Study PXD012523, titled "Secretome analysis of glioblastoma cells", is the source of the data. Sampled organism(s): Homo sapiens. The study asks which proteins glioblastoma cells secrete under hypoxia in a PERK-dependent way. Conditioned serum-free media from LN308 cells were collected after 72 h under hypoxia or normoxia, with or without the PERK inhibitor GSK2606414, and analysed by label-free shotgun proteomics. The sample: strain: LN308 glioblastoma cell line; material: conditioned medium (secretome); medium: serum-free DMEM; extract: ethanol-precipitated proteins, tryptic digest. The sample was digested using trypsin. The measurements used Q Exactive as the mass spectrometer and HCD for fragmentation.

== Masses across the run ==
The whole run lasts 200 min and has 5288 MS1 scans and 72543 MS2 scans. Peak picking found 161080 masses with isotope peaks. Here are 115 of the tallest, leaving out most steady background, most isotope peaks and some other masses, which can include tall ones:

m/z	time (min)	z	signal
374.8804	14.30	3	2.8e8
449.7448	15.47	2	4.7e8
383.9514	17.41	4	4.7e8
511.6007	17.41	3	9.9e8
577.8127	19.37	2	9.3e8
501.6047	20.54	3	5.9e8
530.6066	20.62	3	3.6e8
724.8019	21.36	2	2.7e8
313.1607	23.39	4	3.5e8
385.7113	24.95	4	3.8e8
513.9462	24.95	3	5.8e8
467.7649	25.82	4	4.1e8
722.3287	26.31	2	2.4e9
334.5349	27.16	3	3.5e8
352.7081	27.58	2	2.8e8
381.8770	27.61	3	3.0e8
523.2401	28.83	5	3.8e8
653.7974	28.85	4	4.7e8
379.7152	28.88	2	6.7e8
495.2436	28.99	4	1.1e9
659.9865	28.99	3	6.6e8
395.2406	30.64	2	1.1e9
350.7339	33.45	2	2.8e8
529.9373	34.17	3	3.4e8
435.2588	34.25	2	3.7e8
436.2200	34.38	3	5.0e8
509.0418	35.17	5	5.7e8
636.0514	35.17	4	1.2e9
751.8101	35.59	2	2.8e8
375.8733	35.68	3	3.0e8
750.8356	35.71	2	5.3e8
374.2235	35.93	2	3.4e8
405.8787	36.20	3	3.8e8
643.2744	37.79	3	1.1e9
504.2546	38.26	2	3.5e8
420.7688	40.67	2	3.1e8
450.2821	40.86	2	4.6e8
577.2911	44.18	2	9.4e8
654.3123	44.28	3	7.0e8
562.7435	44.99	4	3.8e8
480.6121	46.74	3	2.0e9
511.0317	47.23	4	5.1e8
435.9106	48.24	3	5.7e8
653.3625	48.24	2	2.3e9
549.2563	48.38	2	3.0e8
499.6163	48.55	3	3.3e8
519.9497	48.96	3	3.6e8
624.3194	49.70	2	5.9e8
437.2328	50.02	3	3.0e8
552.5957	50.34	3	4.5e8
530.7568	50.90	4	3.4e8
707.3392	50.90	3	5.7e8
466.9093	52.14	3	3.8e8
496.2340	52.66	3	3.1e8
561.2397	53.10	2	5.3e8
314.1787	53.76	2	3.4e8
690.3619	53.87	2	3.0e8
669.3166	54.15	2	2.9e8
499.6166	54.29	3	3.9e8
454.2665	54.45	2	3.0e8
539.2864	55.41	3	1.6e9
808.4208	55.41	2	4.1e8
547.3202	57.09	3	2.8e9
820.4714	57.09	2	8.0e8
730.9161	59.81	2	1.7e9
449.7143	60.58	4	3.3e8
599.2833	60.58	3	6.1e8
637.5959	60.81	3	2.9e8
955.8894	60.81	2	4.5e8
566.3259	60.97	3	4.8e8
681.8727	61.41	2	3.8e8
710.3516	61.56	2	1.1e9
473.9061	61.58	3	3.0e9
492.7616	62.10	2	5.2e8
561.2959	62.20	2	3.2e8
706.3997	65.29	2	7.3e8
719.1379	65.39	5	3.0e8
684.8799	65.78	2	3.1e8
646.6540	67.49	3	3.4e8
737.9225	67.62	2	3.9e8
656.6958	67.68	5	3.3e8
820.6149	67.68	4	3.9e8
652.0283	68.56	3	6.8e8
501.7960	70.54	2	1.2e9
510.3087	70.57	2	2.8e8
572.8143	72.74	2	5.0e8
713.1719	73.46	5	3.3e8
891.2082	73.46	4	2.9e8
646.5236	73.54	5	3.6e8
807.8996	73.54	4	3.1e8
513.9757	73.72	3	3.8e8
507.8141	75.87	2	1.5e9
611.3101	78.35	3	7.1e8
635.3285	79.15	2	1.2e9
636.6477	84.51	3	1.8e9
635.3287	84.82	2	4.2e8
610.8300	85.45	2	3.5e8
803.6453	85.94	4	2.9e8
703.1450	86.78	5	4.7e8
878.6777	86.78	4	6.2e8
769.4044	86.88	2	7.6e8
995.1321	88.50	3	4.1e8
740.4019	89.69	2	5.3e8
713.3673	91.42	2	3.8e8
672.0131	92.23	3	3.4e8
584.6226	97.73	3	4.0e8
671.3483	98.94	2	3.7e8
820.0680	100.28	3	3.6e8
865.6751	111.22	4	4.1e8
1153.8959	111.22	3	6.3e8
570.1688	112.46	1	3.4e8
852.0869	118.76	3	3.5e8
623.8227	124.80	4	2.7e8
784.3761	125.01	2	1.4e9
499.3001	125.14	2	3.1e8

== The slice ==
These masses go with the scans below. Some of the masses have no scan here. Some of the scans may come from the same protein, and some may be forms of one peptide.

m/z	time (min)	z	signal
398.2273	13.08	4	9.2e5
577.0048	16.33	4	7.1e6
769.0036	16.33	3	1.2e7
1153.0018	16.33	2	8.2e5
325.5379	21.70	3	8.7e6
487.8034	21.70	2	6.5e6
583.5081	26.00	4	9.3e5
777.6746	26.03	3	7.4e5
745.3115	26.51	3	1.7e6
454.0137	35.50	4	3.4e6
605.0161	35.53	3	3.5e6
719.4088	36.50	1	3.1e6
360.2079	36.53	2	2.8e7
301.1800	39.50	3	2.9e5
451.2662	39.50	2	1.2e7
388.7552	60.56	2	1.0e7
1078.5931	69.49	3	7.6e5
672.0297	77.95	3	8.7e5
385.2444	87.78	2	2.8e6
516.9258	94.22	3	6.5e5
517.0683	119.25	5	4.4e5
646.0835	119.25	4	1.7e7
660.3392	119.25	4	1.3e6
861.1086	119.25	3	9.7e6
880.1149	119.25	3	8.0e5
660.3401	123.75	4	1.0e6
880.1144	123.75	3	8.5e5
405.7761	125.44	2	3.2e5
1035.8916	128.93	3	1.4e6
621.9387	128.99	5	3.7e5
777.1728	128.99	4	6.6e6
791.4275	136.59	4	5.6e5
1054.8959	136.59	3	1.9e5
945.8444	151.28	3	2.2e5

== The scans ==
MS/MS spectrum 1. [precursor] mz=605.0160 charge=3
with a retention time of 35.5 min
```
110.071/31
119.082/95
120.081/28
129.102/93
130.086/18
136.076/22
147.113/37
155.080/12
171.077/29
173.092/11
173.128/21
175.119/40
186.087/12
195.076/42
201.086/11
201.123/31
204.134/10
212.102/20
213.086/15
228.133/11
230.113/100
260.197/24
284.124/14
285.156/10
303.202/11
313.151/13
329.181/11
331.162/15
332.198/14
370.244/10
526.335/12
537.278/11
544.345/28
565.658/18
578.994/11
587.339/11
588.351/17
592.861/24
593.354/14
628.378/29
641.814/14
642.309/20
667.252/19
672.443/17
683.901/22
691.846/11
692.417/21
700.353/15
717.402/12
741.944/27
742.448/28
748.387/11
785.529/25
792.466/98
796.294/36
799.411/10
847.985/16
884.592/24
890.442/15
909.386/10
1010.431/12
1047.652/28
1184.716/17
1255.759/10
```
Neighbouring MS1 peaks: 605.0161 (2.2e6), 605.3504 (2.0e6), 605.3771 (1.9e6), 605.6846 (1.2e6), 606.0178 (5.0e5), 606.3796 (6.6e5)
Peak identities:
147.113 → y1
260.197 → y2
544.345 → y5
672.443 → y6
785.529 → y7
884.592 → y8
1047.652 → y9
1184.716 → y10
592.861 → y10++
1255.759 → y11
628.378 → y11++
692.417 → y12++
741.944 → y13++
792.466 → y14++
230.113 → b2
331.162 → b3
129.102 → y1-H2O
130.086 → y1-NH3
683.901 → y12-NH3++
847.985 → y15-NH3++
212.102 → b2-H2O
213.086 → b2-NH3
313.151 → b3-H2O
173.128 → TV-CO internal
186.087 → GQ internal
201.123 → TV internal
228.133 → VQ internal
285.156 → GQV internal
329.181 → QTV internal
110.071 → immonium H
136.076 → immonium Y
742.448 → y13++ iso1
Proposed peptide: TQTVQAHYVLKGQVLK
Certainty: 99%
From: Alpha-2-macroglobulin (A2M, Q7SIH1, Bos taurus), a common contaminant

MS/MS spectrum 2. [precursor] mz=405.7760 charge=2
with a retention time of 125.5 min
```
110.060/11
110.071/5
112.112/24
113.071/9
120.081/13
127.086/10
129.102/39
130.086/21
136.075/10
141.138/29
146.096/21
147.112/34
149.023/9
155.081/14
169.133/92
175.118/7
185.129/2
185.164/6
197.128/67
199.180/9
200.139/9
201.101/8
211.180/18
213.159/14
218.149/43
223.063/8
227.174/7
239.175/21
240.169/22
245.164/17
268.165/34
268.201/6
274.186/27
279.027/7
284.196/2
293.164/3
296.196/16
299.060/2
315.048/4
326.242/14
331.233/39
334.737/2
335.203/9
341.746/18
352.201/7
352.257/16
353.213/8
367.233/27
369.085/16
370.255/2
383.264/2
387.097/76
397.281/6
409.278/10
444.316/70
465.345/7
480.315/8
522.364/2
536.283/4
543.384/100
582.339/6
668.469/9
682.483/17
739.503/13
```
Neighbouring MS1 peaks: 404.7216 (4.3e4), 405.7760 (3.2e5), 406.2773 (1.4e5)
Peak identities:
147.112 → y1
444.316 → y4
543.384 → y5
155.081 → b1
268.165 → b2
367.233 → b3
129.102 → y1-H2O
130.086 → y1-NH3
127.086 → a1
240.169 → a2
284.196 → LVA internal
397.281 → LVAL internal
Proposed peptide: [Delta:H(2)C(2)]-QLVALLK
Certainty: 60%
Not ruled out: [Delta:H(2)C(2)]-QLVLALK (20%)
From: Epsin-2 (EPN2, O95208) (or a close relative), if the peptide is right

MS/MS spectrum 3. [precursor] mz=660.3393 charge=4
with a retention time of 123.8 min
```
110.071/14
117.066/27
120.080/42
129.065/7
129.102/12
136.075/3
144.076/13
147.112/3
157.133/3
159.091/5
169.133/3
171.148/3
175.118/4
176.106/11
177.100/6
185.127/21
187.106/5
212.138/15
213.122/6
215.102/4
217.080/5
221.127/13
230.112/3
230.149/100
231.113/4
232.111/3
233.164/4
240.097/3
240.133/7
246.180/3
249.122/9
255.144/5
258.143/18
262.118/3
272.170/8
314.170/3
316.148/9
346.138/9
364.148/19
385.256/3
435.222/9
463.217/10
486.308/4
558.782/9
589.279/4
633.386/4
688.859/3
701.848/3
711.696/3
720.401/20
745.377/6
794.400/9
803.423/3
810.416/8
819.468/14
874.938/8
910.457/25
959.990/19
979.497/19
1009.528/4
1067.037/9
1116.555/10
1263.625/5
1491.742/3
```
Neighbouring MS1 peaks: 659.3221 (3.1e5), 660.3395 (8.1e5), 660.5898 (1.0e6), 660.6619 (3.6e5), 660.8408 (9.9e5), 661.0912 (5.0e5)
Peak identities:
175.118 → y1
272.170 → y2
385.256 → y3
720.401 → y6
819.468 → y7
979.497 → y8
1116.555 → y9
558.782 → y9++
1263.625 → y10
688.859 → y11++
1491.742 → y12
810.416 → y13++
874.938 → y14++
910.457 → y15++
1009.528 → y17++
1067.037 → y18++
711.696 → y18+++
745.377 → y19+++
794.400 → y20+++
258.143 → b2
255.144 → y2-NH3
240.133 → b2-H2O
117.066 → a1
230.149 → a2
187.106 → VS internal
215.102 → DV internal
217.080 → TD internal
221.127 → FT-CO internal
231.113 → FT-H2O internal
249.122 → FT internal
314.170 → DVV internal
316.148 → TDV internal
346.138 → FTD-H2O internal
364.148 → FTD internal
435.222 → VSFT internal
463.217 → FTDV internal
110.071 → immonium H
120.080 → immonium F
Proposed peptide: [Carbamidomethyl]-SLFTDVVAEKDLFHC[Carbamidomethyl]VSFTLPR
Certainty: 65%
From: Alpha-2-macroglobulin (A2M, Q7SIH1, Bos taurus), a common contaminant, if the peptide is right

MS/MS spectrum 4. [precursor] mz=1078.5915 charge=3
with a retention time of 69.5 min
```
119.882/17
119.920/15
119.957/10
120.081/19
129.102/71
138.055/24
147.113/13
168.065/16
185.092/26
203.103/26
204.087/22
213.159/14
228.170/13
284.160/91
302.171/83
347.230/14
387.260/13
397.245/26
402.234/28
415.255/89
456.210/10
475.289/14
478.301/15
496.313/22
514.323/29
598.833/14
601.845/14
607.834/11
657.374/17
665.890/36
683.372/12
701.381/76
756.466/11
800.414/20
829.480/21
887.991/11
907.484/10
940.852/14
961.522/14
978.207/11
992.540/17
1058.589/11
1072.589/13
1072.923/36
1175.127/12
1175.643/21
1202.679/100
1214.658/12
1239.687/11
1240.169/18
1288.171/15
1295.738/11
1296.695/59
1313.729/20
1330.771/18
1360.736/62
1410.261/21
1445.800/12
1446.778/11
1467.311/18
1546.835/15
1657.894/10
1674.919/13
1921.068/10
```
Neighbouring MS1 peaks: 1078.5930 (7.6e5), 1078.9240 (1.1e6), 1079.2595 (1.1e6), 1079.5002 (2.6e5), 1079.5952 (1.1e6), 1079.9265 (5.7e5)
Peak identities:
147.113 → y1
347.230 → y3
475.289 → y4
701.381 → y6
829.480 → y7
992.540 → y8
1202.679 → y10
601.845 → y10++
1330.771 → y11
665.890 → y11++
1445.800 → y12
1546.835 → y13
1674.919 → y14
1175.127 → y20++
1296.695 → y22++
1360.736 → y23++
1410.261 → y24++
978.207 → y25+++
203.103 → b2
302.171 → b3
415.255 → b4
514.323 → b5
756.466 → b7
1214.658 → b11
607.834 → b11++
1313.729 → b12
657.374 → b12++
129.102 → y1-H2O
228.170 → y2-H2O
683.372 → y6-H2O
1657.894 → y14-NH3
1058.589 → y18-NH3++
1288.171 → y22-NH3++
185.092 → b2-H2O
284.160 → b3-H2O
397.245 → b4-H2O
496.313 → b5-H2O
598.833 → b11-H2O++
387.260 → a4
1072.589 → prec-H2O+++
1072.923 → prec-NH3+++
213.159 → VL internal
456.210 → PEQT internal
120.081 → immonium F
Proposed peptide: TTVLVKNEESLVFVQTDKPIYKPEQTVK
Certainty: 99%
From: Alpha-2-macroglobulin (A2M, Q7SIH1, Bos taurus), a common contaminant

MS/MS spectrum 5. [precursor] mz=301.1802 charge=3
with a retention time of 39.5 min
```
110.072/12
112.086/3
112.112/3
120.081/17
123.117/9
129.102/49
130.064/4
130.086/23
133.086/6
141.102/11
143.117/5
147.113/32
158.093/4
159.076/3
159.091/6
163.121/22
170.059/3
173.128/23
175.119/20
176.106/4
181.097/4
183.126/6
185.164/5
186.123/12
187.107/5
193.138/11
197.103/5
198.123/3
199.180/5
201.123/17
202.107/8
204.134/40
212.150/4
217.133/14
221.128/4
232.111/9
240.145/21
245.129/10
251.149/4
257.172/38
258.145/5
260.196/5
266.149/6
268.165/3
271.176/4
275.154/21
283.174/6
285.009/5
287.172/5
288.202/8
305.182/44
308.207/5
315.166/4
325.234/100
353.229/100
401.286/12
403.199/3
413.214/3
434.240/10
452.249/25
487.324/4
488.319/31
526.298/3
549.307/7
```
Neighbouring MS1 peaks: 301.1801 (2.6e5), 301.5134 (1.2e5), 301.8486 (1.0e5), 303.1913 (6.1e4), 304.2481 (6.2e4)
Peak identities:
147.113 → y1
204.134 → y2
305.182 → y3
452.249 → y4
549.307 → y5
275.154 → y5++
183.126 → b1
240.145 → b2
353.229 → b3
129.102 → y1-H2O
130.086 → y1-NH3
186.123 → y2-H2O
187.107 → y2-NH3
287.172 → y3-H2O
434.240 → y4-H2O
266.149 → y5-H2O++
217.133 → b4-NH3++
212.150 → a2
325.234 → a3
159.076 → TG internal
245.129 → PF internal
268.165 → GIP internal
403.199 → PFTG internal
112.086 → immonium R-NH3
120.081 → immonium F
Proposed peptide: [Delta:H(2)C(2)]-RGIPFTGK
Certainty: 85%
From: Alpha-2-macroglobulin (A2M, Q7SIH1, Bos taurus), a common contaminant

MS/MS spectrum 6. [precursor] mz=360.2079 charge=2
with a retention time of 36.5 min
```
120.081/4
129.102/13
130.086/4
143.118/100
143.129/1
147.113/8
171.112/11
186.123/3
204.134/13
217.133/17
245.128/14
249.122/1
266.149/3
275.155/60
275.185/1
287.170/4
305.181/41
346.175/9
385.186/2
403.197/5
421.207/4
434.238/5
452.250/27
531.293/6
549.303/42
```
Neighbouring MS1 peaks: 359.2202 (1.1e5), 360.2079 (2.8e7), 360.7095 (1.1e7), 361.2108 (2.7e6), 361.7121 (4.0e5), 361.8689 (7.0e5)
Relative to scan 5, the neutral mass is about 182.12 Da lighter. Recurring here: that scan's y1, y2, y3, y4, y5 and y5++. Moved by the same mass: that scan's b3 to 171.112 (b2 here).
Peak identities:
147.113 → y1
204.134 → y2
305.181 → y3
452.250 → y4
549.303 → y5
275.155 → y5++
171.112 → b2
129.102 → y1-H2O
130.086 → y1-NH3
186.123 → y2-H2O
287.170 → y3-H2O
434.238 → y4-H2O
531.293 → y5-H2O
266.149 → y5-H2O++
143.118 → a2
217.133 → PF-CO internal
245.128 → PF internal
249.122 → FT internal
346.175 → PFT internal
403.197 → PFTG internal
120.081 → immonium F
Proposed peptide: GIPFTGK
Certainty: 99%
From: Alpha-2-macroglobulin (A2M, Q7SIH1, Bos taurus), a common contaminant

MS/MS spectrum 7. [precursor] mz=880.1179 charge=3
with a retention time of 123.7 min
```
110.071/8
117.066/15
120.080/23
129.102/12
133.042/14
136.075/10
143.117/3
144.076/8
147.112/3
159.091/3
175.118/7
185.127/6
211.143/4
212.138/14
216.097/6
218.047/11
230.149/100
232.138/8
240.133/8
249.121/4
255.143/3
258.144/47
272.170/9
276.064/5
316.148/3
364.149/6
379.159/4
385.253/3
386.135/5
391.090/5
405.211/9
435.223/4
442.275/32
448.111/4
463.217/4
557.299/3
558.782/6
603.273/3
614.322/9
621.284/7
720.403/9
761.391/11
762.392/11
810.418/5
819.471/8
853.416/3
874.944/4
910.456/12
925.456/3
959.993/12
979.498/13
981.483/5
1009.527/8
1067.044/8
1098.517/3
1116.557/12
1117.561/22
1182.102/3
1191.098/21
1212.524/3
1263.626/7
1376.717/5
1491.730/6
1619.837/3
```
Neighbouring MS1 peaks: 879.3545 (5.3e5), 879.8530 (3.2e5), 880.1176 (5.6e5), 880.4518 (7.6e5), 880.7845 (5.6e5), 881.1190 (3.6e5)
Peak identities:
175.118 → y1
272.170 → y2
385.253 → y3
720.403 → y6
819.471 → y7
979.498 → y8
1116.557 → y9
558.782 → y9++
1263.626 → y10
1376.717 → y11
1491.730 → y12
1619.837 → y13
810.418 → y13++
874.944 → y14++
910.456 → y15++
959.993 → y16++
1009.527 → y17++
1067.044 → y18++
1117.561 → y19++
1191.098 → y20++
258.144 → b2
405.211 → b3
621.284 → b5
255.143 → y2-NH3
1182.102 → y20-H2O++
240.133 → b2-H2O
603.273 → b5-H2O
117.066 → a1
230.149 → a2
211.143 → LP internal
249.121 → FT internal
316.148 → TDV internal
364.149 → FTD internal
435.223 → VSFT internal
463.217 → FTDV internal
110.071 → immonium H
120.080 → immonium F
133.042 → immonium C(cam)
Proposed peptide: [Carbamidomethyl]-SLFTDVVAEKDLFHC[Carbamidomethyl]VSFTLPR
Certainty: 70%
From: Alpha-2-macroglobulin (A2M, Q7SIH1, Bos taurus), a common contaminant, if the peptide is right

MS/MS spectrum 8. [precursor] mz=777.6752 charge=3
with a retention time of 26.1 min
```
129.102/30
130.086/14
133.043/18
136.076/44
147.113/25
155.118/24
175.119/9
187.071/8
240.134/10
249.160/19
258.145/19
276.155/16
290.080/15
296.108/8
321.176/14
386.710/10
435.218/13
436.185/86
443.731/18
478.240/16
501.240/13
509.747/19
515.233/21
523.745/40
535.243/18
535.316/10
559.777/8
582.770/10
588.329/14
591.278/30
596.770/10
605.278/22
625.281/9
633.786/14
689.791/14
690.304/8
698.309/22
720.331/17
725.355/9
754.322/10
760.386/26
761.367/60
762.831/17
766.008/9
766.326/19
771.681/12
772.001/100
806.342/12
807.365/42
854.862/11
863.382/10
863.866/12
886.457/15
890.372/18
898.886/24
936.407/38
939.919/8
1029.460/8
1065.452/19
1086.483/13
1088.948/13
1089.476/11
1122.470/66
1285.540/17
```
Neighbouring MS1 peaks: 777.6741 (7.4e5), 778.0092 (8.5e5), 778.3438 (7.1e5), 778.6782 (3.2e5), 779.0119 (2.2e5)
Peak identities:
147.113 → y1
276.155 → y2
436.185 → y3
720.331 → y6
807.365 → y7
936.407 → y8
1065.452 → y9
1122.470 → y10
1285.540 → y11
1088.948 → y18++
155.118 → b1
588.329 → b4
386.710 → b6++
886.457 → b7
443.731 → b7++
523.745 → b8++
605.278 → b9++
633.786 → b10++
698.309 → b11++
762.831 → b12++
806.342 → b13++
898.886 → b15++
129.102 → y1-H2O
130.086 → y1-NH3
258.145 → y2-H2O
435.218 → b7-NH3++
1029.460 → b8-NH3
515.233 → b8-NH3++
596.770 → b9-NH3++
625.281 → b10-NH3++
689.791 → b11-NH3++
754.322 → b12-NH3++
854.862 → b14-NH3++
890.372 → b15-NH3++
939.919 → b16-NH3++
771.681 → prec-H2O+++
772.001 → prec-NH3+++
187.071 → GE internal
290.080 → C[Carbamidomethyl]E internal
133.043 → immonium C(cam)
136.076 → immonium Y
Proposed peptide: [Delta:H(2)C(2)]-KYRNPSNC[Carbamidomethyl]YGEESNAVC[Carbamidomethyl]EK
Certainty: 90%
From: Alpha-2-macroglobulin (A2M, Q7SIH1, Bos taurus), a common contaminant

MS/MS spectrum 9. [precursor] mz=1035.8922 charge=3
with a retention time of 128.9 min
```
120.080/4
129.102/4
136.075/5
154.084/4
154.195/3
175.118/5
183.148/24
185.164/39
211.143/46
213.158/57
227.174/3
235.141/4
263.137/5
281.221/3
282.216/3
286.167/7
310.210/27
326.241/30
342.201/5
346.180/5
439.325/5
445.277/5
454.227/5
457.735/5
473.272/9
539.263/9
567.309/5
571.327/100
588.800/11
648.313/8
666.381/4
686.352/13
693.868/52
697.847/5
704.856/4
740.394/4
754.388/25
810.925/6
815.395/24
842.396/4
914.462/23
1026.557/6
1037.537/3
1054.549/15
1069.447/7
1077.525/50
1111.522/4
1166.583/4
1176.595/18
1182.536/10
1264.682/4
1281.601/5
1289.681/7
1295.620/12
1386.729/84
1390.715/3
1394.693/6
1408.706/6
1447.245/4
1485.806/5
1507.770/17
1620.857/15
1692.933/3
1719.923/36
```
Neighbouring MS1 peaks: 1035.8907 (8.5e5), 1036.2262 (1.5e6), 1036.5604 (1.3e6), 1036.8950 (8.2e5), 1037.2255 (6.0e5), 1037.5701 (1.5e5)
Peak identities:
175.118 → y1
346.180 → y3
571.327 → y5
286.167 → y5++
686.352 → y6
815.395 → y7
914.462 → y8
457.735 → y8++
1077.525 → y9
539.263 → y9++
1176.595 → y10
588.800 → y10++
1289.681 → y11
1386.729 → y12
693.868 → y12++
1485.806 → y13
1026.557 → y18++
1390.715 → y24++
1447.245 → y25++
213.158 → b2
326.241 → b3
439.325 → b4
1054.549 → b9
1264.682 → b11
1507.770 → b13
754.388 → b13++
1620.857 → b14
810.925 → b14++
1719.923 → b15
185.164 → a2
183.148 → PL-CO internal
211.143 → PL internal
227.174 → LL internal
235.141 → VY-CO internal
263.137 → VY internal
310.210 → LVP internal
342.201 → LLD internal
454.227 → PLNE internal
473.272 → PLVY internal
567.309 → PLNEL internal
666.381 → PLNELV internal
120.080 → immonium F
136.075 → immonium Y
Proposed peptide: IVLLDESFHPLNELVPLVYVEDPKGNR
Certainty: 99%
From: Alpha-2-macroglobulin (A2M, Q7SIH1, Bos taurus), a common contaminant

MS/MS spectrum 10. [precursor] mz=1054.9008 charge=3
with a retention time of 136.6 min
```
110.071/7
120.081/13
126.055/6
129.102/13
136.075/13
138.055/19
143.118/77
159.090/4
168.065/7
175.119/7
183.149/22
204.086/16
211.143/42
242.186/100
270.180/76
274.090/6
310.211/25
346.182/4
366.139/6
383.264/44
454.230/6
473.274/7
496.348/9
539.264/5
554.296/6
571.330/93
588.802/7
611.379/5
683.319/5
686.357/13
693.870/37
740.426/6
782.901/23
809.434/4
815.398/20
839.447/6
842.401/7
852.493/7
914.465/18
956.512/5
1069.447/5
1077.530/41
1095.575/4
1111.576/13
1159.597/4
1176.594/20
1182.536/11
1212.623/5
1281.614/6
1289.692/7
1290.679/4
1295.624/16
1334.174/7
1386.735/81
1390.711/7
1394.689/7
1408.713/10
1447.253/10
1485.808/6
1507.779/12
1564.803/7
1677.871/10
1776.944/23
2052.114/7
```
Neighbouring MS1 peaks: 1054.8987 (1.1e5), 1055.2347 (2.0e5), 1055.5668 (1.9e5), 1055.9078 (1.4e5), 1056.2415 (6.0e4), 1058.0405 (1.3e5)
Relative to scan 9, this peptide measures about 57.03 Da heavier. Shared peaks include that scan's y10, y10++, y11, y12, y12++, y13, y24++ and y25++. Moved by the same mass: scan 9's b2 to 270.180, b3 to 383.264, b4 to 496.348, b9 to 1111.576, b13 to 1564.803.
Peak identities:
175.119 → y1
346.182 → y3
571.330 → y5
686.357 → y6
815.398 → y7
914.465 → y8
1077.530 → y9
539.264 → y9++
1176.594 → y10
588.802 → y10++
1289.692 → y11
1386.735 → y12
693.870 → y12++
1485.808 → y13
2052.114 → y18
1334.174 → y23++
1390.711 → y24++
1447.253 → y25++
270.180 → b2
383.264 → b3
496.348 → b4
611.379 → b5
1111.576 → b9
1564.803 → b13
782.901 → b13++
1677.871 → b14
839.447 → b14++
1776.944 → b15
809.434 → b7-H2O
956.512 → b8-H2O
143.118 → a1
242.186 → a2
183.149 → PL-CO internal
211.143 → PL internal
310.211 → LVP internal
454.230 → PLNE internal
473.274 → PLVY internal
110.071 → immonium H
120.081 → immonium F
136.075 → immonium Y
Proposed peptide: [Carbamidomethyl]-IVLLDESFHPLNELVPLVYVEDPKGNR
Certainty: 70%
From: Alpha-2-macroglobulin (A2M, Q7SIH1, Bos taurus), a common contaminant, if the peptide is right

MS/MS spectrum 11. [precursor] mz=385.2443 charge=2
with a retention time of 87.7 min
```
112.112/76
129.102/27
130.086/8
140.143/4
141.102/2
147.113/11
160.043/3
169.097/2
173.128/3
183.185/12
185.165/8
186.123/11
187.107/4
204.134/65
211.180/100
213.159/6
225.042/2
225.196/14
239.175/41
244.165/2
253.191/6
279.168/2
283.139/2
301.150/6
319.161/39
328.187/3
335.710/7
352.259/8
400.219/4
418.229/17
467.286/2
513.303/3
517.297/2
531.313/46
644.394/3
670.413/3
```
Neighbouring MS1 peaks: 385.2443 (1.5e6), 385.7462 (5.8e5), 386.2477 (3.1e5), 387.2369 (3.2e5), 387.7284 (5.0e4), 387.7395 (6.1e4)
Peak identities:
147.113 → y1
204.134 → y2
319.161 → y3
418.229 → y4
531.313 → y5
644.394 → y6
239.175 → b2
352.259 → b3
129.102 → y1-H2O
130.086 → y1-NH3
186.123 → y2-H2O
187.107 → y2-NH3
301.150 → y3-H2O
400.219 → y4-H2O
513.303 → y5-H2O
211.180 → a2
185.165 → LV-CO internal
213.159 → LV internal
328.187 → LVD internal
Proposed peptide: [Delta:H(2)C(2)]-VLLVDGK
Certainty: 80%
From: Alpha-2-macroglobulin (A2M, Q7SIH1, Bos taurus), a common contaminant, if the peptide is right

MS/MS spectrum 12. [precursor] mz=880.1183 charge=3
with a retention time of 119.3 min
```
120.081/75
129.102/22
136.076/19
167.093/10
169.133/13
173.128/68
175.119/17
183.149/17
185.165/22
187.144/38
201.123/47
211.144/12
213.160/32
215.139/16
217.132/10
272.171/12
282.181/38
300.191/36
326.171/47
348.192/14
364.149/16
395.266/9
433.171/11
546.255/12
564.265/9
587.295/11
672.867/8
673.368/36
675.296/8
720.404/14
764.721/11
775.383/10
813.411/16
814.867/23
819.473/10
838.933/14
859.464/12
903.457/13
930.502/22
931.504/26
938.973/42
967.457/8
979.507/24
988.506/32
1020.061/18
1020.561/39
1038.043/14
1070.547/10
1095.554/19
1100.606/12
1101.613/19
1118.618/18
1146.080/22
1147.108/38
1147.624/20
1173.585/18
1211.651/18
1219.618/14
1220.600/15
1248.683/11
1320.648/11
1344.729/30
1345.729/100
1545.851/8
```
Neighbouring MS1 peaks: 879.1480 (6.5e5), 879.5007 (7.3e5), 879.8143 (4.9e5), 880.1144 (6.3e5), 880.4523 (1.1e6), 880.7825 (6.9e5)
Peak identities:
175.119 → y1
272.171 → y2
720.404 → y6
819.473 → y7
979.507 → y8
1173.585 → y9
587.295 → y9++
1320.648 → y10
838.933 → y13++
903.457 → y14++
938.973 → y15++
988.506 → y16++
1038.043 → y17++
1095.554 → y18++
1146.080 → y19++
1219.618 → y20++
813.411 → y20+++
201.123 → b2
348.192 → b3
564.265 → b5
546.255 → b5-H2O
173.128 → a2
364.149 → FTD internal
120.081 → immonium F
Proposed peptide: SLFTDVVAEKDLFH[Carbamidomethyl]C[Carbamidomethyl]VSFTLPR
Certainty: 90%
From: Alpha-2-macroglobulin (A2M, Q7SIH1, Bos taurus), a common contaminant

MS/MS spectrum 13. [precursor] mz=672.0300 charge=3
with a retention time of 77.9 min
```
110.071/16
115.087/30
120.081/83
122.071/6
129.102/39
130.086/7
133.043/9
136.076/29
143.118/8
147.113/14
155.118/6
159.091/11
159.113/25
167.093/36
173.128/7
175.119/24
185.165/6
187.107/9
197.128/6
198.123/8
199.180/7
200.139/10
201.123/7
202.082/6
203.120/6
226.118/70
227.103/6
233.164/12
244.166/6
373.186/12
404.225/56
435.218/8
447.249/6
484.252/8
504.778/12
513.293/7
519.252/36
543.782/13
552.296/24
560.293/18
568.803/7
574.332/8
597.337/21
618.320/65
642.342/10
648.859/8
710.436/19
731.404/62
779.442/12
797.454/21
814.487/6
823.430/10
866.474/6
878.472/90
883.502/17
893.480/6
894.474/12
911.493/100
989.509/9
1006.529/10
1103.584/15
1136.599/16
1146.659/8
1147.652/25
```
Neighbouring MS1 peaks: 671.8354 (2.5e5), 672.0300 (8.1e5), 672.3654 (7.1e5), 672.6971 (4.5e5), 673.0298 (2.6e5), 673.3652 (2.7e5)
Peak identities:
175.119 → y1
404.225 → y4
519.252 → y5
618.320 → y6
731.404 → y7
878.472 → y8
1006.529 → y9
1103.584 → y10
552.296 → y10++
484.252 → b4
597.337 → b5
797.454 → b7
911.493 → b8
504.778 → b9++
1136.599 → b10
568.803 → b10++
642.342 → b11++
989.509 → y9-NH3
543.782 → y10-NH3++
779.442 → b7-H2O
893.480 → b8-H2O
894.474 → b8-NH3
447.249 → b8-H2O++
560.293 → b10-NH3++
883.502 → a8
173.128 → LS-CO internal
198.123 → PQ-CO internal
201.123 → LS internal
202.082 → SN internal
226.118 → PQ internal
373.186 → PQF internal
120.081 → immonium F
Proposed peptide: RPTELLSNPQFIVDGATR
Certainty: 99%
From: Calpain-1 catalytic subunit (CAPN1, P07384)

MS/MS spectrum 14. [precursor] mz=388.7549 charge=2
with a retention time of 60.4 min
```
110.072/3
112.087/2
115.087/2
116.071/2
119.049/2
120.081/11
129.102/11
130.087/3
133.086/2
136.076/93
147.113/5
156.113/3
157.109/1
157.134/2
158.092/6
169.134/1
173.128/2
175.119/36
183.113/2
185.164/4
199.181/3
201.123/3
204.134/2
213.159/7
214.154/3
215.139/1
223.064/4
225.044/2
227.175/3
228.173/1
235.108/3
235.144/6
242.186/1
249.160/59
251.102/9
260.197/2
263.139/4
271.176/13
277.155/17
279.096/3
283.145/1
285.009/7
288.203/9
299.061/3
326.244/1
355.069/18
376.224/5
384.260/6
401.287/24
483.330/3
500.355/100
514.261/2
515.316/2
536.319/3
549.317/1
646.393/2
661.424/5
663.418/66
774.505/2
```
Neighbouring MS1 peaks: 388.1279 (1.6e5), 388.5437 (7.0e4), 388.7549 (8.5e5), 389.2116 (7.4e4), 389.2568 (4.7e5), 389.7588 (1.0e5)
Peak identities:
147.113 → y1
663.418 → y6
242.186 → b2
384.260 → b4
129.102 → y1-H2O
130.087 → y1-NH3
228.173 → y2-H2O
376.224 → y3-NH3
646.393 → y6-NH3
120.081 → immonium F
Proposed peptide: LKAAFVK
Certainty: 45%
From: Transcriptional repressor p66-alpha (GATAD2A, Q86YP4), if the peptide is right

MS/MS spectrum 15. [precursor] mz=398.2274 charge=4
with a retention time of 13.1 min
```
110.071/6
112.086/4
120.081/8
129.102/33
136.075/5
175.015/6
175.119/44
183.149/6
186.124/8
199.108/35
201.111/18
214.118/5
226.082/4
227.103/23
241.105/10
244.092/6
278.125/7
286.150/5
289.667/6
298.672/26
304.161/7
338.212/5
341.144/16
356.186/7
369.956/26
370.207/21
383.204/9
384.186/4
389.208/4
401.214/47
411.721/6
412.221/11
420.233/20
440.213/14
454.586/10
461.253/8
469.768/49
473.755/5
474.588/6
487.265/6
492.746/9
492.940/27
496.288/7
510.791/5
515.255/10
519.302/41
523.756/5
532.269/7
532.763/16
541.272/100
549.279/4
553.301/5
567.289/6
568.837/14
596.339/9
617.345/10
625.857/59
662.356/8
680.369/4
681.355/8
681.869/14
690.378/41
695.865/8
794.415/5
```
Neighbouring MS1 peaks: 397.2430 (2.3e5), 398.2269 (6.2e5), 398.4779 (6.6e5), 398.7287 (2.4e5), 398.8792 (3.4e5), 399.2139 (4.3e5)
Peak identities: nothing assigned
Proposed peptide: no peptide assigned

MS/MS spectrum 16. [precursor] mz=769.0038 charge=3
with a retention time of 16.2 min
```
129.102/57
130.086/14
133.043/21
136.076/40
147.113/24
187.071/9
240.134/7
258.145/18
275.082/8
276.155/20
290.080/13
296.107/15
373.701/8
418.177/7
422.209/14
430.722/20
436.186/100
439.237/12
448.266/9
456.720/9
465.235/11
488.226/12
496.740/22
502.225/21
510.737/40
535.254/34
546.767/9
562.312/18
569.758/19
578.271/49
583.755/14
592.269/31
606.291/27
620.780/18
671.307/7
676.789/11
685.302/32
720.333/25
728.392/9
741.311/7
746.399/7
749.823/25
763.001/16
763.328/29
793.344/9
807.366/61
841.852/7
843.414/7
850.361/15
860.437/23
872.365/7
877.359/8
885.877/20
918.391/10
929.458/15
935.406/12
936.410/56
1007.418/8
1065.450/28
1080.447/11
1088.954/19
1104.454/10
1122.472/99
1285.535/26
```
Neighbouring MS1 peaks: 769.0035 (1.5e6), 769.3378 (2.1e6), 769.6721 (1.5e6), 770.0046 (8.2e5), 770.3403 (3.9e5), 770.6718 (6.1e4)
Relative to scan 8, the neutral mass is about 26.01 Da lighter. The peaks in common include scan 8's y3, y6, y7, y8, y9, y10, y11 and y18++. Moved by the same mass, divided by the ion's charge: scan 8's b4 to 562.312, b6++ to 373.701, b7 to 860.437, b7++ to 430.722, b8++ to 510.737.
Peak identities:
147.113 → y1
276.155 → y2
436.186 → y3
535.254 → y4
606.291 → y5
720.333 → y6
807.366 → y7
936.410 → y8
1065.450 → y9
1122.472 → y10
1285.535 → y11
1007.418 → y17++
1088.954 → y18++
448.266 → b3
562.312 → b4
746.399 → b6
373.701 → b6++
860.437 → b7
430.722 → b7++
510.737 → b8++
592.269 → b9++
620.780 → b10++
685.302 → b11++
749.823 → b12++
793.344 → b13++
850.361 → b14++
885.877 → b15++
935.406 → b16++
129.102 → y1-H2O
130.086 → y1-NH3
258.145 → y2-H2O
418.177 → y3-H2O
918.391 → y8-H2O
1104.454 → y10-H2O
1080.447 → y18-NH3++
843.414 → b7-NH3
422.209 → b7-NH3++
502.225 → b8-NH3++
583.755 → b9-NH3++
676.789 → b11-NH3++
741.311 → b12-NH3++
841.852 → b14-NH3++
877.359 → b15-NH3++
763.001 → prec-H2O+++
763.328 → prec-NH3+++
187.071 → GE internal
275.082 → NC[Carbamidomethyl] internal
290.080 → C[Carbamidomethyl]E internal
133.043 → immonium C(cam)
136.076 → immonium Y
Proposed peptide: KYRNPSNC[Carbamidomethyl]YGEESNAVC[Carbamidomethyl]EK
Certainty: 99%
From: Alpha-2-macroglobulin (A2M, Q7SIH1, Bos taurus), a common contaminant

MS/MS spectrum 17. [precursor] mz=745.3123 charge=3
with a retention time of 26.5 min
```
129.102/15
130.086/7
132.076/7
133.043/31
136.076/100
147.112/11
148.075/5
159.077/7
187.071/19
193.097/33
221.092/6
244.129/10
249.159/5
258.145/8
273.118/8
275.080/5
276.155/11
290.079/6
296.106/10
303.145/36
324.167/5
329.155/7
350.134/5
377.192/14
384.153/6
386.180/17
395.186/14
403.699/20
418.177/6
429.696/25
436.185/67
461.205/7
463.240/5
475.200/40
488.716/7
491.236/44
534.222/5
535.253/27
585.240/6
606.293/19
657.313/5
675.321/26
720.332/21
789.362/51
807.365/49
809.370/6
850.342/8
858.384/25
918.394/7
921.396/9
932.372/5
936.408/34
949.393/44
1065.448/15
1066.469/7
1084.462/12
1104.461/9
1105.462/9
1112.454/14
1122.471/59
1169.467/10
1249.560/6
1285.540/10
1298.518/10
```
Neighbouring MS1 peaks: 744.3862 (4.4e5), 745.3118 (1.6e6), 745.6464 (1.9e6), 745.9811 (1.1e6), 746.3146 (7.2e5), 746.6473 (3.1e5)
Relative to scan 16, this peptide measures about 71.07 Da lighter. Recurring here: that scan's y4, y5, y6, y7, y8, y9, y10 and y11. Moved by the same mass, divided by the ion's charge: that scan's b3 to 377.192 (b2 here), b4 to 491.236 (b3 here), b6 to 675.321 (b5 here), b7 to 789.362 (b6 here), b7++ to 395.186 (b6++ here).
Peak identities:
147.112 → y1
276.155 → y2
436.185 → y3
535.253 → y4
606.293 → y5
720.332 → y6
807.365 → y7
936.408 → y8
1065.448 → y9
1122.471 → y10
1285.540 → y11
221.092 → b1
377.192 → b2
491.236 → b3
675.321 → b5
789.362 → b6
395.186 → b6++
949.393 → b7
475.200 → b7++
1112.454 → b8
1169.467 → b9
585.240 → b9++
1298.518 → b10
850.342 → b14++
129.102 → y1-H2O
130.086 → y1-NH3
258.145 → y2-H2O
418.177 → y3-H2O
918.394 → y8-H2O
1104.461 → y10-H2O
657.313 → b5-H2O
329.155 → b5-H2O++
386.180 → b6-H2O++
932.372 → b7-NH3
193.097 → a1
463.240 → a3
921.396 → a7
1084.462 → a8
159.077 → GE-CO internal
187.071 → GE internal
273.118 → SNA internal
275.080 → NC[Carbamidomethyl] internal
290.079 → C[Carbamidomethyl]E internal
350.134 → YGE internal
133.043 → immonium C(cam)
136.076 → immonium Y
1105.462 → y10-H2O iso1
Proposed peptide: [Carbamidomethyl]-YRNPSNC[Carbamidomethyl]YGEESNAVC[Carbamidomethyl]EK
Certainty: 90%
From: Alpha-2-macroglobulin (A2M, Q7SIH1, Bos taurus), a common contaminant

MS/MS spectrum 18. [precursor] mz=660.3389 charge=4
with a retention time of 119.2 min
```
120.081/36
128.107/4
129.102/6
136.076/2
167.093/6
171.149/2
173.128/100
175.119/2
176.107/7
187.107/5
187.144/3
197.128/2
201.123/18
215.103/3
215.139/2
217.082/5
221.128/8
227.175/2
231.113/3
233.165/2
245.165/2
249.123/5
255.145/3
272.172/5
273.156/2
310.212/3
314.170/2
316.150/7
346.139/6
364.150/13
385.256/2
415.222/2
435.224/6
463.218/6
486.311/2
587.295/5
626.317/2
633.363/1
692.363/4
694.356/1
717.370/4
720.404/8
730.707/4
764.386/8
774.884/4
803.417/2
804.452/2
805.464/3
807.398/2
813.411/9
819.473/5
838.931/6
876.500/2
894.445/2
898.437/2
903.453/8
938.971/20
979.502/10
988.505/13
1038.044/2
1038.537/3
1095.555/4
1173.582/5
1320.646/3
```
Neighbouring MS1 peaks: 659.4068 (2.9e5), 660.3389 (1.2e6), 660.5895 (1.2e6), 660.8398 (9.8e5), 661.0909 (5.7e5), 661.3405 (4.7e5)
The same neutral mass as scan 12, in a different charge state and at about the same time. The peaks in common include scan 12's y10, y13++, y14++, y15++, y16++, y17++, y18++ and y20+++.
Peak identities:
175.119 → y1
272.172 → y2
385.256 → y3
720.404 → y6
819.473 → y7
979.502 → y8
1173.582 → y9
587.295 → y9++
1320.646 → y10
717.370 → y11++
774.884 → y12++
838.931 → y13++
903.453 → y14++
938.971 → y15++
626.317 → y15+++
988.505 → y16++
1038.044 → y17++
692.363 → y17+++
1095.555 → y18++
730.707 → y18+++
764.386 → y19+++
813.411 → y20+++
201.123 → b2
255.145 → y2-NH3
894.445 → y14-H2O++
173.128 → a2
187.107 → VS internal
187.144 → TL-CO internal
197.128 → TL-H2O internal
215.103 → DV internal
215.139 → TL internal
217.082 → TD internal
221.128 → FT-CO internal
231.113 → FT-H2O internal
249.123 → FT internal
314.170 → DVV internal
316.150 → TDV internal
346.139 → FTD-H2O internal
364.150 → FTD internal
435.224 → VSFT internal
463.218 → FTDV internal
120.081 → immonium F
1038.537 → y17++ iso1
Proposed peptide: SLFTDVVAEKDLFH[Carbamidomethyl]C[Carbamidomethyl]VSFTLPR
Certainty: 75%
From: Alpha-2-macroglobulin (A2M, Q7SIH1, Bos taurus), a common contaminant, if the peptide is right

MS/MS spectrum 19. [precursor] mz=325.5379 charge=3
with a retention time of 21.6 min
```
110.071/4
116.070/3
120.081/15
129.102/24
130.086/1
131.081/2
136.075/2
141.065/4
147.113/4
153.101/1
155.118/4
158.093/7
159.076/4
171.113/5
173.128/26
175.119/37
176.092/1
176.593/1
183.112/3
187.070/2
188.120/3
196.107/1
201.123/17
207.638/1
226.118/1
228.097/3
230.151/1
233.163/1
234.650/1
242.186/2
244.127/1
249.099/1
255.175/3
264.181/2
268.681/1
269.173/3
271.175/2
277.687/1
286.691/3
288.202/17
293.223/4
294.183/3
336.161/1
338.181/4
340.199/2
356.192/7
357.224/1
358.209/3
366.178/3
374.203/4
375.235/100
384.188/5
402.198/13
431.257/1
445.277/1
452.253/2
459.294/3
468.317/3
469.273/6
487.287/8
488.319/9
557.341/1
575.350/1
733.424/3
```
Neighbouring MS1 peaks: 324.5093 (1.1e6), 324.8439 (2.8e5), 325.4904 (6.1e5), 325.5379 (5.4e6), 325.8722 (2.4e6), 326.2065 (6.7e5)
Peak identities:
175.119 → y1
288.202 → y2
375.235 → y3
188.120 → y3++
488.319 → y4
575.350 → y5
733.424 → y7
431.257 → y8++
242.186 → b2
487.287 → b5
158.093 → y1-NH3
271.175 → y2-NH3
357.224 → y3-H2O
358.209 → y3-NH3
557.341 → y5-H2O
469.273 → b5-H2O
459.294 → a5
131.081 → GT-CO internal
141.065 → GT-H2O internal
159.076 → GT internal
173.128 → SL-CO internal
183.112 → SL-H2O internal
201.123 → SL internal
374.203 → KGTS internal
Proposed peptide: IKGTSLSIR
Certainty: 99%
From: Alpha-2-macroglobulin (A2M, Q7SIH1, Bos taurus), a common contaminant

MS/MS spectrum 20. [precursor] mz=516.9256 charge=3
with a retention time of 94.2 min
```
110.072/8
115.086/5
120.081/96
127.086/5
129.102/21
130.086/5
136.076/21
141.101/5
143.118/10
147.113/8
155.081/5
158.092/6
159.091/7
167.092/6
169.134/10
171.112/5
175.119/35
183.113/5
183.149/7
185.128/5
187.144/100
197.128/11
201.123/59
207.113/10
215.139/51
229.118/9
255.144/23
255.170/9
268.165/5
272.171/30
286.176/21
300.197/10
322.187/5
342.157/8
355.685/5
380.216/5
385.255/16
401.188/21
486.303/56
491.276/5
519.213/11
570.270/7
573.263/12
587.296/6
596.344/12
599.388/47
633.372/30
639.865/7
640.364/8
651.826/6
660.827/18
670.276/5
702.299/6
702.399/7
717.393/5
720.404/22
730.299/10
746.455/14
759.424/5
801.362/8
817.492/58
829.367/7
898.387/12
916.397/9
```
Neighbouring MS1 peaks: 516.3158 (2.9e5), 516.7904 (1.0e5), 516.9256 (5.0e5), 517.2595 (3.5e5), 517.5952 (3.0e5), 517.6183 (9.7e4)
Relative to scan 12, the neutral mass is about 1089.58 Da lighter. The peaks in common include that scan's y1, y2, y6 and y9++.
Peak identities:
175.119 → y1
272.171 → y2
385.255 → y3
486.303 → y4
633.372 → y5
720.404 → y6
587.296 → y9++
660.827 → y10++
229.118 → b2
570.270 → b4
730.299 → b5
829.367 → b6
916.397 → b7
158.092 → y1-NH3
255.144 → y2-NH3
702.399 → y6-H2O
651.826 → y10-H2O++
898.387 → b7-H2O
201.123 → a2
702.299 → a5
187.144 → TL-CO internal
197.128 → TL-H2O internal
215.139 → TL internal
342.157 → FH[Carbamidomethyl] internal
110.072 → immonium H
120.081 → immonium F
Proposed peptide: DLFH[Carbamidomethyl]C[Carbamidomethyl]VSFTLPR
Certainty: 90%
From: Alpha-2-macroglobulin (A2M, Q7SIH1, Bos taurus), a common contaminant

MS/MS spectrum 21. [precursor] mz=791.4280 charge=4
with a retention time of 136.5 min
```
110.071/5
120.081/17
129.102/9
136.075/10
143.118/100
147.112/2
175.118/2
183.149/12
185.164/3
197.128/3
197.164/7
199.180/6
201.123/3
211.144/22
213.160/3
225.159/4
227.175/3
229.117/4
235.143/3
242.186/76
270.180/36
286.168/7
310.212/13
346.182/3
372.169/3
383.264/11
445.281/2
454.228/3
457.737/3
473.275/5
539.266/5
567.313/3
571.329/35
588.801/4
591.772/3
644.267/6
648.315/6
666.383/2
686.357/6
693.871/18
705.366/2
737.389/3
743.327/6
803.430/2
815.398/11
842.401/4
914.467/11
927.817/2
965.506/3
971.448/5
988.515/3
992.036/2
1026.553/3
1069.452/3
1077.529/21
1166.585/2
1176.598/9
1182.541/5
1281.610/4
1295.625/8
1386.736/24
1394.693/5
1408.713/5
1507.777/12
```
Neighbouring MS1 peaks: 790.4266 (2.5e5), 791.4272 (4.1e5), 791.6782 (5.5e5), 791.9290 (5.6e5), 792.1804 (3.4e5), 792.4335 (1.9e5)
Peak identities:
175.118 → y1
346.182 → y3
571.329 → y5
286.168 → y5++
686.357 → y6
815.398 → y7
914.467 → y8
457.737 → y8++
1077.529 → y9
539.266 → y9++
1176.598 → y10
588.801 → y10++
1386.736 → y12
693.871 → y12++
1026.553 → y18++
270.180 → b2
383.264 → b3
143.118 → a1
242.186 → a2
183.149 → PL-CO internal
185.164 → VL-CO internal
197.128 → VP internal
199.180 → LL-CO internal
201.123 → LD-CO internal
211.144 → PL internal
213.160 → VL internal
227.175 → LL internal
229.117 → LD internal
310.212 → LVP internal
372.169 → SFH internal
454.228 → PLNE internal
473.275 → PLVY internal
567.313 → PLNEL internal
666.383 → PLNELV internal
110.071 → immonium H
120.081 → immonium F
136.075 → immonium Y
Proposed peptide: [Carbamidomethyl]-IVLLDESFHPLNELVPLVYVEDPKGNR
Certainty: 35%
From: Alpha-2-macroglobulin (A2M, Q7SIH1, Bos taurus), a common contaminant, if the peptide is right

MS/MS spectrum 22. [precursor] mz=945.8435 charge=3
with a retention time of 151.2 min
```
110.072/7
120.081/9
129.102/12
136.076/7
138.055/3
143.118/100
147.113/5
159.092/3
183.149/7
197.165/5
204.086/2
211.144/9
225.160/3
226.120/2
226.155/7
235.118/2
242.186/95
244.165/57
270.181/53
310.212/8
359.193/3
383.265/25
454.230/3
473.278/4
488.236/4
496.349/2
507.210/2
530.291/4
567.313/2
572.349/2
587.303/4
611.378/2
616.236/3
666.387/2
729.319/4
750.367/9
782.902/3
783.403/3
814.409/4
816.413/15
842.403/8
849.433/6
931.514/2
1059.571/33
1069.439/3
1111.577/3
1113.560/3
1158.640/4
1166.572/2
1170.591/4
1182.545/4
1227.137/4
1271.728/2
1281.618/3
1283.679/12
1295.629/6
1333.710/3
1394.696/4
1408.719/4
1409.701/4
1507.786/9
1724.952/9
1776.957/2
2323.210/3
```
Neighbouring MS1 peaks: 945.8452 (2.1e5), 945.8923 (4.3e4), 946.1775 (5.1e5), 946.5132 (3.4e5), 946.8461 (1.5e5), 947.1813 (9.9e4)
Peak identities:
147.113 → y1
244.165 → y2
359.193 → y3
488.236 → y4
587.303 → y5
750.367 → y6
849.433 → y7
1059.571 → y9
530.291 → y9++
1158.640 → y10
1271.728 → y11
1724.952 → y15
931.514 → y16++
1170.591 → y20++
1227.137 → y21++
1283.679 → y22++
270.181 → b2
383.265 → b3
496.349 → b4
611.378 → b5
1111.577 → b9
782.902 → b13++
1776.957 → b15
129.102 → y1-H2O
226.155 → y2-H2O
143.118 → a1
242.186 → a2
183.149 → PL-CO internal
211.144 → PL internal
235.118 → HP internal
310.212 → LVP internal
454.230 → PLNE internal
473.278 → PLVY internal
507.210 → YVED internal
567.313 → PLNEL internal
666.387 → PLNELV internal
110.072 → immonium H
120.081 → immonium F
136.076 → immonium Y
783.403 → b13++ iso1
Proposed peptide: [Carbamidomethyl]-IVLLDESFHPLNELVPLVYVEDPK
Certainty: 70%
From: Alpha-2-macroglobulin (A2M, Q7SIH1, Bos taurus), a common contaminant, if the peptide is right

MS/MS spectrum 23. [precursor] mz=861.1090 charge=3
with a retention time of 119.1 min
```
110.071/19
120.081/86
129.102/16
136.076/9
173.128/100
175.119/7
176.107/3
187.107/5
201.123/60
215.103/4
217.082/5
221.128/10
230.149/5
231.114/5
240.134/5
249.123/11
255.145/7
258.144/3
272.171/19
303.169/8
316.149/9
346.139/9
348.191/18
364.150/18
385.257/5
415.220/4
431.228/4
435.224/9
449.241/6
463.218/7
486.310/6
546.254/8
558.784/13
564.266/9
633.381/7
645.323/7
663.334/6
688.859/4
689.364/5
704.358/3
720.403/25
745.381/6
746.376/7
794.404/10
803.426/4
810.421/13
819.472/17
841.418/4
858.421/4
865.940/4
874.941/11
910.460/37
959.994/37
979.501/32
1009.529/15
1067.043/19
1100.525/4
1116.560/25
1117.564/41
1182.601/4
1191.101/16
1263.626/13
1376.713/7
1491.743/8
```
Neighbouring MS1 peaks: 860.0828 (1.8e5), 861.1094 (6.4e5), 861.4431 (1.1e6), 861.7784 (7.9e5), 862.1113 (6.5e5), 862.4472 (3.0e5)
Against scan 12, the neutral mass is about 57.03 Da lighter. Shared peaks include that scan's b2, b3, b5, y1, y2, y6, y7 and y8. Shifted by that mass, divided by the ion's charge: that scan's y9 to 1116.560, y9++ to 558.784, y10 to 1263.626, y13++ to 810.421, y14++ to 874.941.
Peak identities:
175.119 → y1
272.171 → y2
385.257 → y3
720.403 → y6
819.472 → y7
979.501 → y8
1116.560 → y9
558.784 → y9++
1263.626 → y10
1376.713 → y11
688.859 → y11++
1491.743 → y12
746.376 → y12++
810.421 → y13++
874.941 → y14++
910.460 → y15++
959.994 → y16++
1009.529 → y17++
1067.043 → y18++
1117.564 → y19++
745.381 → y19+++
1191.101 → y20++
794.404 → y20+++
201.123 → b2
348.191 → b3
449.241 → b4
564.266 → b5
663.334 → b6
255.145 → y2-NH3
865.940 → y14-H2O++
431.228 → b4-H2O
546.254 → b5-H2O
645.323 → b6-H2O
173.128 → a2
187.107 → VS internal
215.103 → DV internal
217.082 → TD internal
221.128 → FT-CO internal
230.149 → EK-CO internal
231.114 → FT-H2O internal
240.134 → EK-H2O internal
249.123 → FT internal
258.144 → EK internal
316.149 → TDV internal
346.139 → FTD-H2O internal
364.150 → FTD internal
415.220 → TDVV internal
435.224 → VSFT internal
463.218 → FTDV internal
110.071 → immonium H
120.081 → immonium F
689.364 → y11++ iso1
Proposed peptide: SLFTDVVAEKDLFHC[Carbamidomethyl]VSFTLPR
Certainty: 99%
From: Alpha-2-macroglobulin (A2M, Q7SIH1, Bos taurus), a common contaminant

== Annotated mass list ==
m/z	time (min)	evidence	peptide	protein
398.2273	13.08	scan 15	unknown	-
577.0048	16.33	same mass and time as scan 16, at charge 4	KYRNPSNC[Carbamidomethyl]YGEESNAVC[Carbamidomethyl]EK	A2M of Bos taurus, a contaminant
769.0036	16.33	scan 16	KYRNPSNC[Carbamidomethyl]YGEESNAVC[Carbamidomethyl]EK	A2M of Bos taurus, a contaminant
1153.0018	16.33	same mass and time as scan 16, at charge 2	KYRNPSNC[Carbamidomethyl]YGEESNAVC[Carbamidomethyl]EK	A2M of Bos taurus, a contaminant
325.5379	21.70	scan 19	IKGTSLSIR	A2M of Bos taurus, a contaminant
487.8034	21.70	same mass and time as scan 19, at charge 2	IKGTSLSIR	A2M of Bos taurus, a contaminant
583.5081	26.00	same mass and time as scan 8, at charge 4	[Delta:H(2)C(2)]-KYRNPSNC[Carbamidomethyl]YGEESNAVC[Carbamidomethyl]EK	A2M of Bos taurus, a contaminant
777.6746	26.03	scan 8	[Delta:H(2)C(2)]-KYRNPSNC[Carbamidomethyl]YGEESNAVC[Carbamidomethyl]EK	A2M of Bos taurus, a contaminant
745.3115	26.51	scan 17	[Carbamidomethyl]-YRNPSNC[Carbamidomethyl]YGEESNAVC[Carbamidomethyl]EK	A2M of Bos taurus, a contaminant
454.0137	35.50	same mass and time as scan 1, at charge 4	TQTVQAHYVLKGQVLK	A2M of Bos taurus, a contaminant
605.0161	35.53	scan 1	TQTVQAHYVLKGQVLK	A2M of Bos taurus, a contaminant
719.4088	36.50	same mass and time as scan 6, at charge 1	GIPFTGK	A2M of Bos taurus, a contaminant
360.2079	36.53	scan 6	GIPFTGK	A2M of Bos taurus, a contaminant
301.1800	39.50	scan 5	[Delta:H(2)C(2)]-RGIPFTGK	A2M of Bos taurus, a contaminant
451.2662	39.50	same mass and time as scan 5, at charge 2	[Delta:H(2)C(2)]-RGIPFTGK	A2M of Bos taurus, a contaminant
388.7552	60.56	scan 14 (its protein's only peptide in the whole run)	LKAAFVK (only a guess)	GATAD2A, if the peptide is right (rests on one peptide)
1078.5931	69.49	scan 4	TTVLVKNEESLVFVQTDKPIYKPEQTVK	A2M of Bos taurus, a contaminant
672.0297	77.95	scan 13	RPTELLSNPQFIVDGATR	CAPN1
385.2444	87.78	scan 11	[Delta:H(2)C(2)]-VLLVDGK (uncertain)	A2M of Bos taurus, a contaminant, if the peptide is right
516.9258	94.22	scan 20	DLFH[Carbamidomethyl]C[Carbamidomethyl]VSFTLPR	A2M of Bos taurus, a contaminant
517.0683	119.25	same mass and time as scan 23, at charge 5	SLFTDVVAEKDLFHC[Carbamidomethyl]VSFTLPR	A2M of Bos taurus, a contaminant
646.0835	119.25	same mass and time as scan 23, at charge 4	SLFTDVVAEKDLFHC[Carbamidomethyl]VSFTLPR	A2M of Bos taurus, a contaminant
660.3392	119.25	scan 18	SLFTDVVAEKDLFH[Carbamidomethyl]C[Carbamidomethyl]VSFTLPR (uncertain)	A2M of Bos taurus, a contaminant, if the peptide is right
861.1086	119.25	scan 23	SLFTDVVAEKDLFHC[Carbamidomethyl]VSFTLPR	A2M of Bos taurus, a contaminant
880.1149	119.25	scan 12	SLFTDVVAEKDLFH[Carbamidomethyl]C[Carbamidomethyl]VSFTLPR	A2M of Bos taurus, a contaminant
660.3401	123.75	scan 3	[Carbamidomethyl]-SLFTDVVAEKDLFHC[Carbamidomethyl]VSFTLPR (uncertain)	A2M of Bos taurus, a contaminant, if the peptide is right
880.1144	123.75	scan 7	[Carbamidomethyl]-SLFTDVVAEKDLFHC[Carbamidomethyl]VSFTLPR (uncertain)	A2M of Bos taurus, a contaminant, if the peptide is right
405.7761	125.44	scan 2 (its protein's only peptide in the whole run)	[Delta:H(2)C(2)]-QLVALLK (uncertain)	EPN2 (or a close relative), if the peptide is right (rests on one peptide)
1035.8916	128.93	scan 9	IVLLDESFHPLNELVPLVYVEDPKGNR	A2M of Bos taurus, a contaminant
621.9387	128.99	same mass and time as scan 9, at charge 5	IVLLDESFHPLNELVPLVYVEDPKGNR	A2M of Bos taurus, a contaminant
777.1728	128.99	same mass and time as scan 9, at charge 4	IVLLDESFHPLNELVPLVYVEDPKGNR	A2M of Bos taurus, a contaminant
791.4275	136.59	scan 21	[Carbamidomethyl]-IVLLDESFHPLNELVPLVYVEDPKGNR (only a guess)	A2M of Bos taurus, a contaminant, if the peptide is right
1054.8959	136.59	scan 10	[Carbamidomethyl]-IVLLDESFHPLNELVPLVYVEDPKGNR (uncertain)	A2M of Bos taurus, a contaminant, if the peptide is right
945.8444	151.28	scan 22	[Carbamidomethyl]-IVLLDESFHPLNELVPLVYVEDPK (uncertain)	A2M of Bos taurus, a contaminant, if the peptide is right

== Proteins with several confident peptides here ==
- Scans 1, 4, 5, 6, 8, 9, 12, 16, 17, 19, 20 and 23: 10 peptides of Alpha-2-macroglobulin (A2M, Q7SIH1, Bos taurus), a common contaminant. These scans cover residues 72-93, 118-145, 148-174, 271-289, 361-368, 414-422 and 473-488 of its 1510 residues. Scans 3, 7, 10, 11, 18, 21 and 22 may belong here too.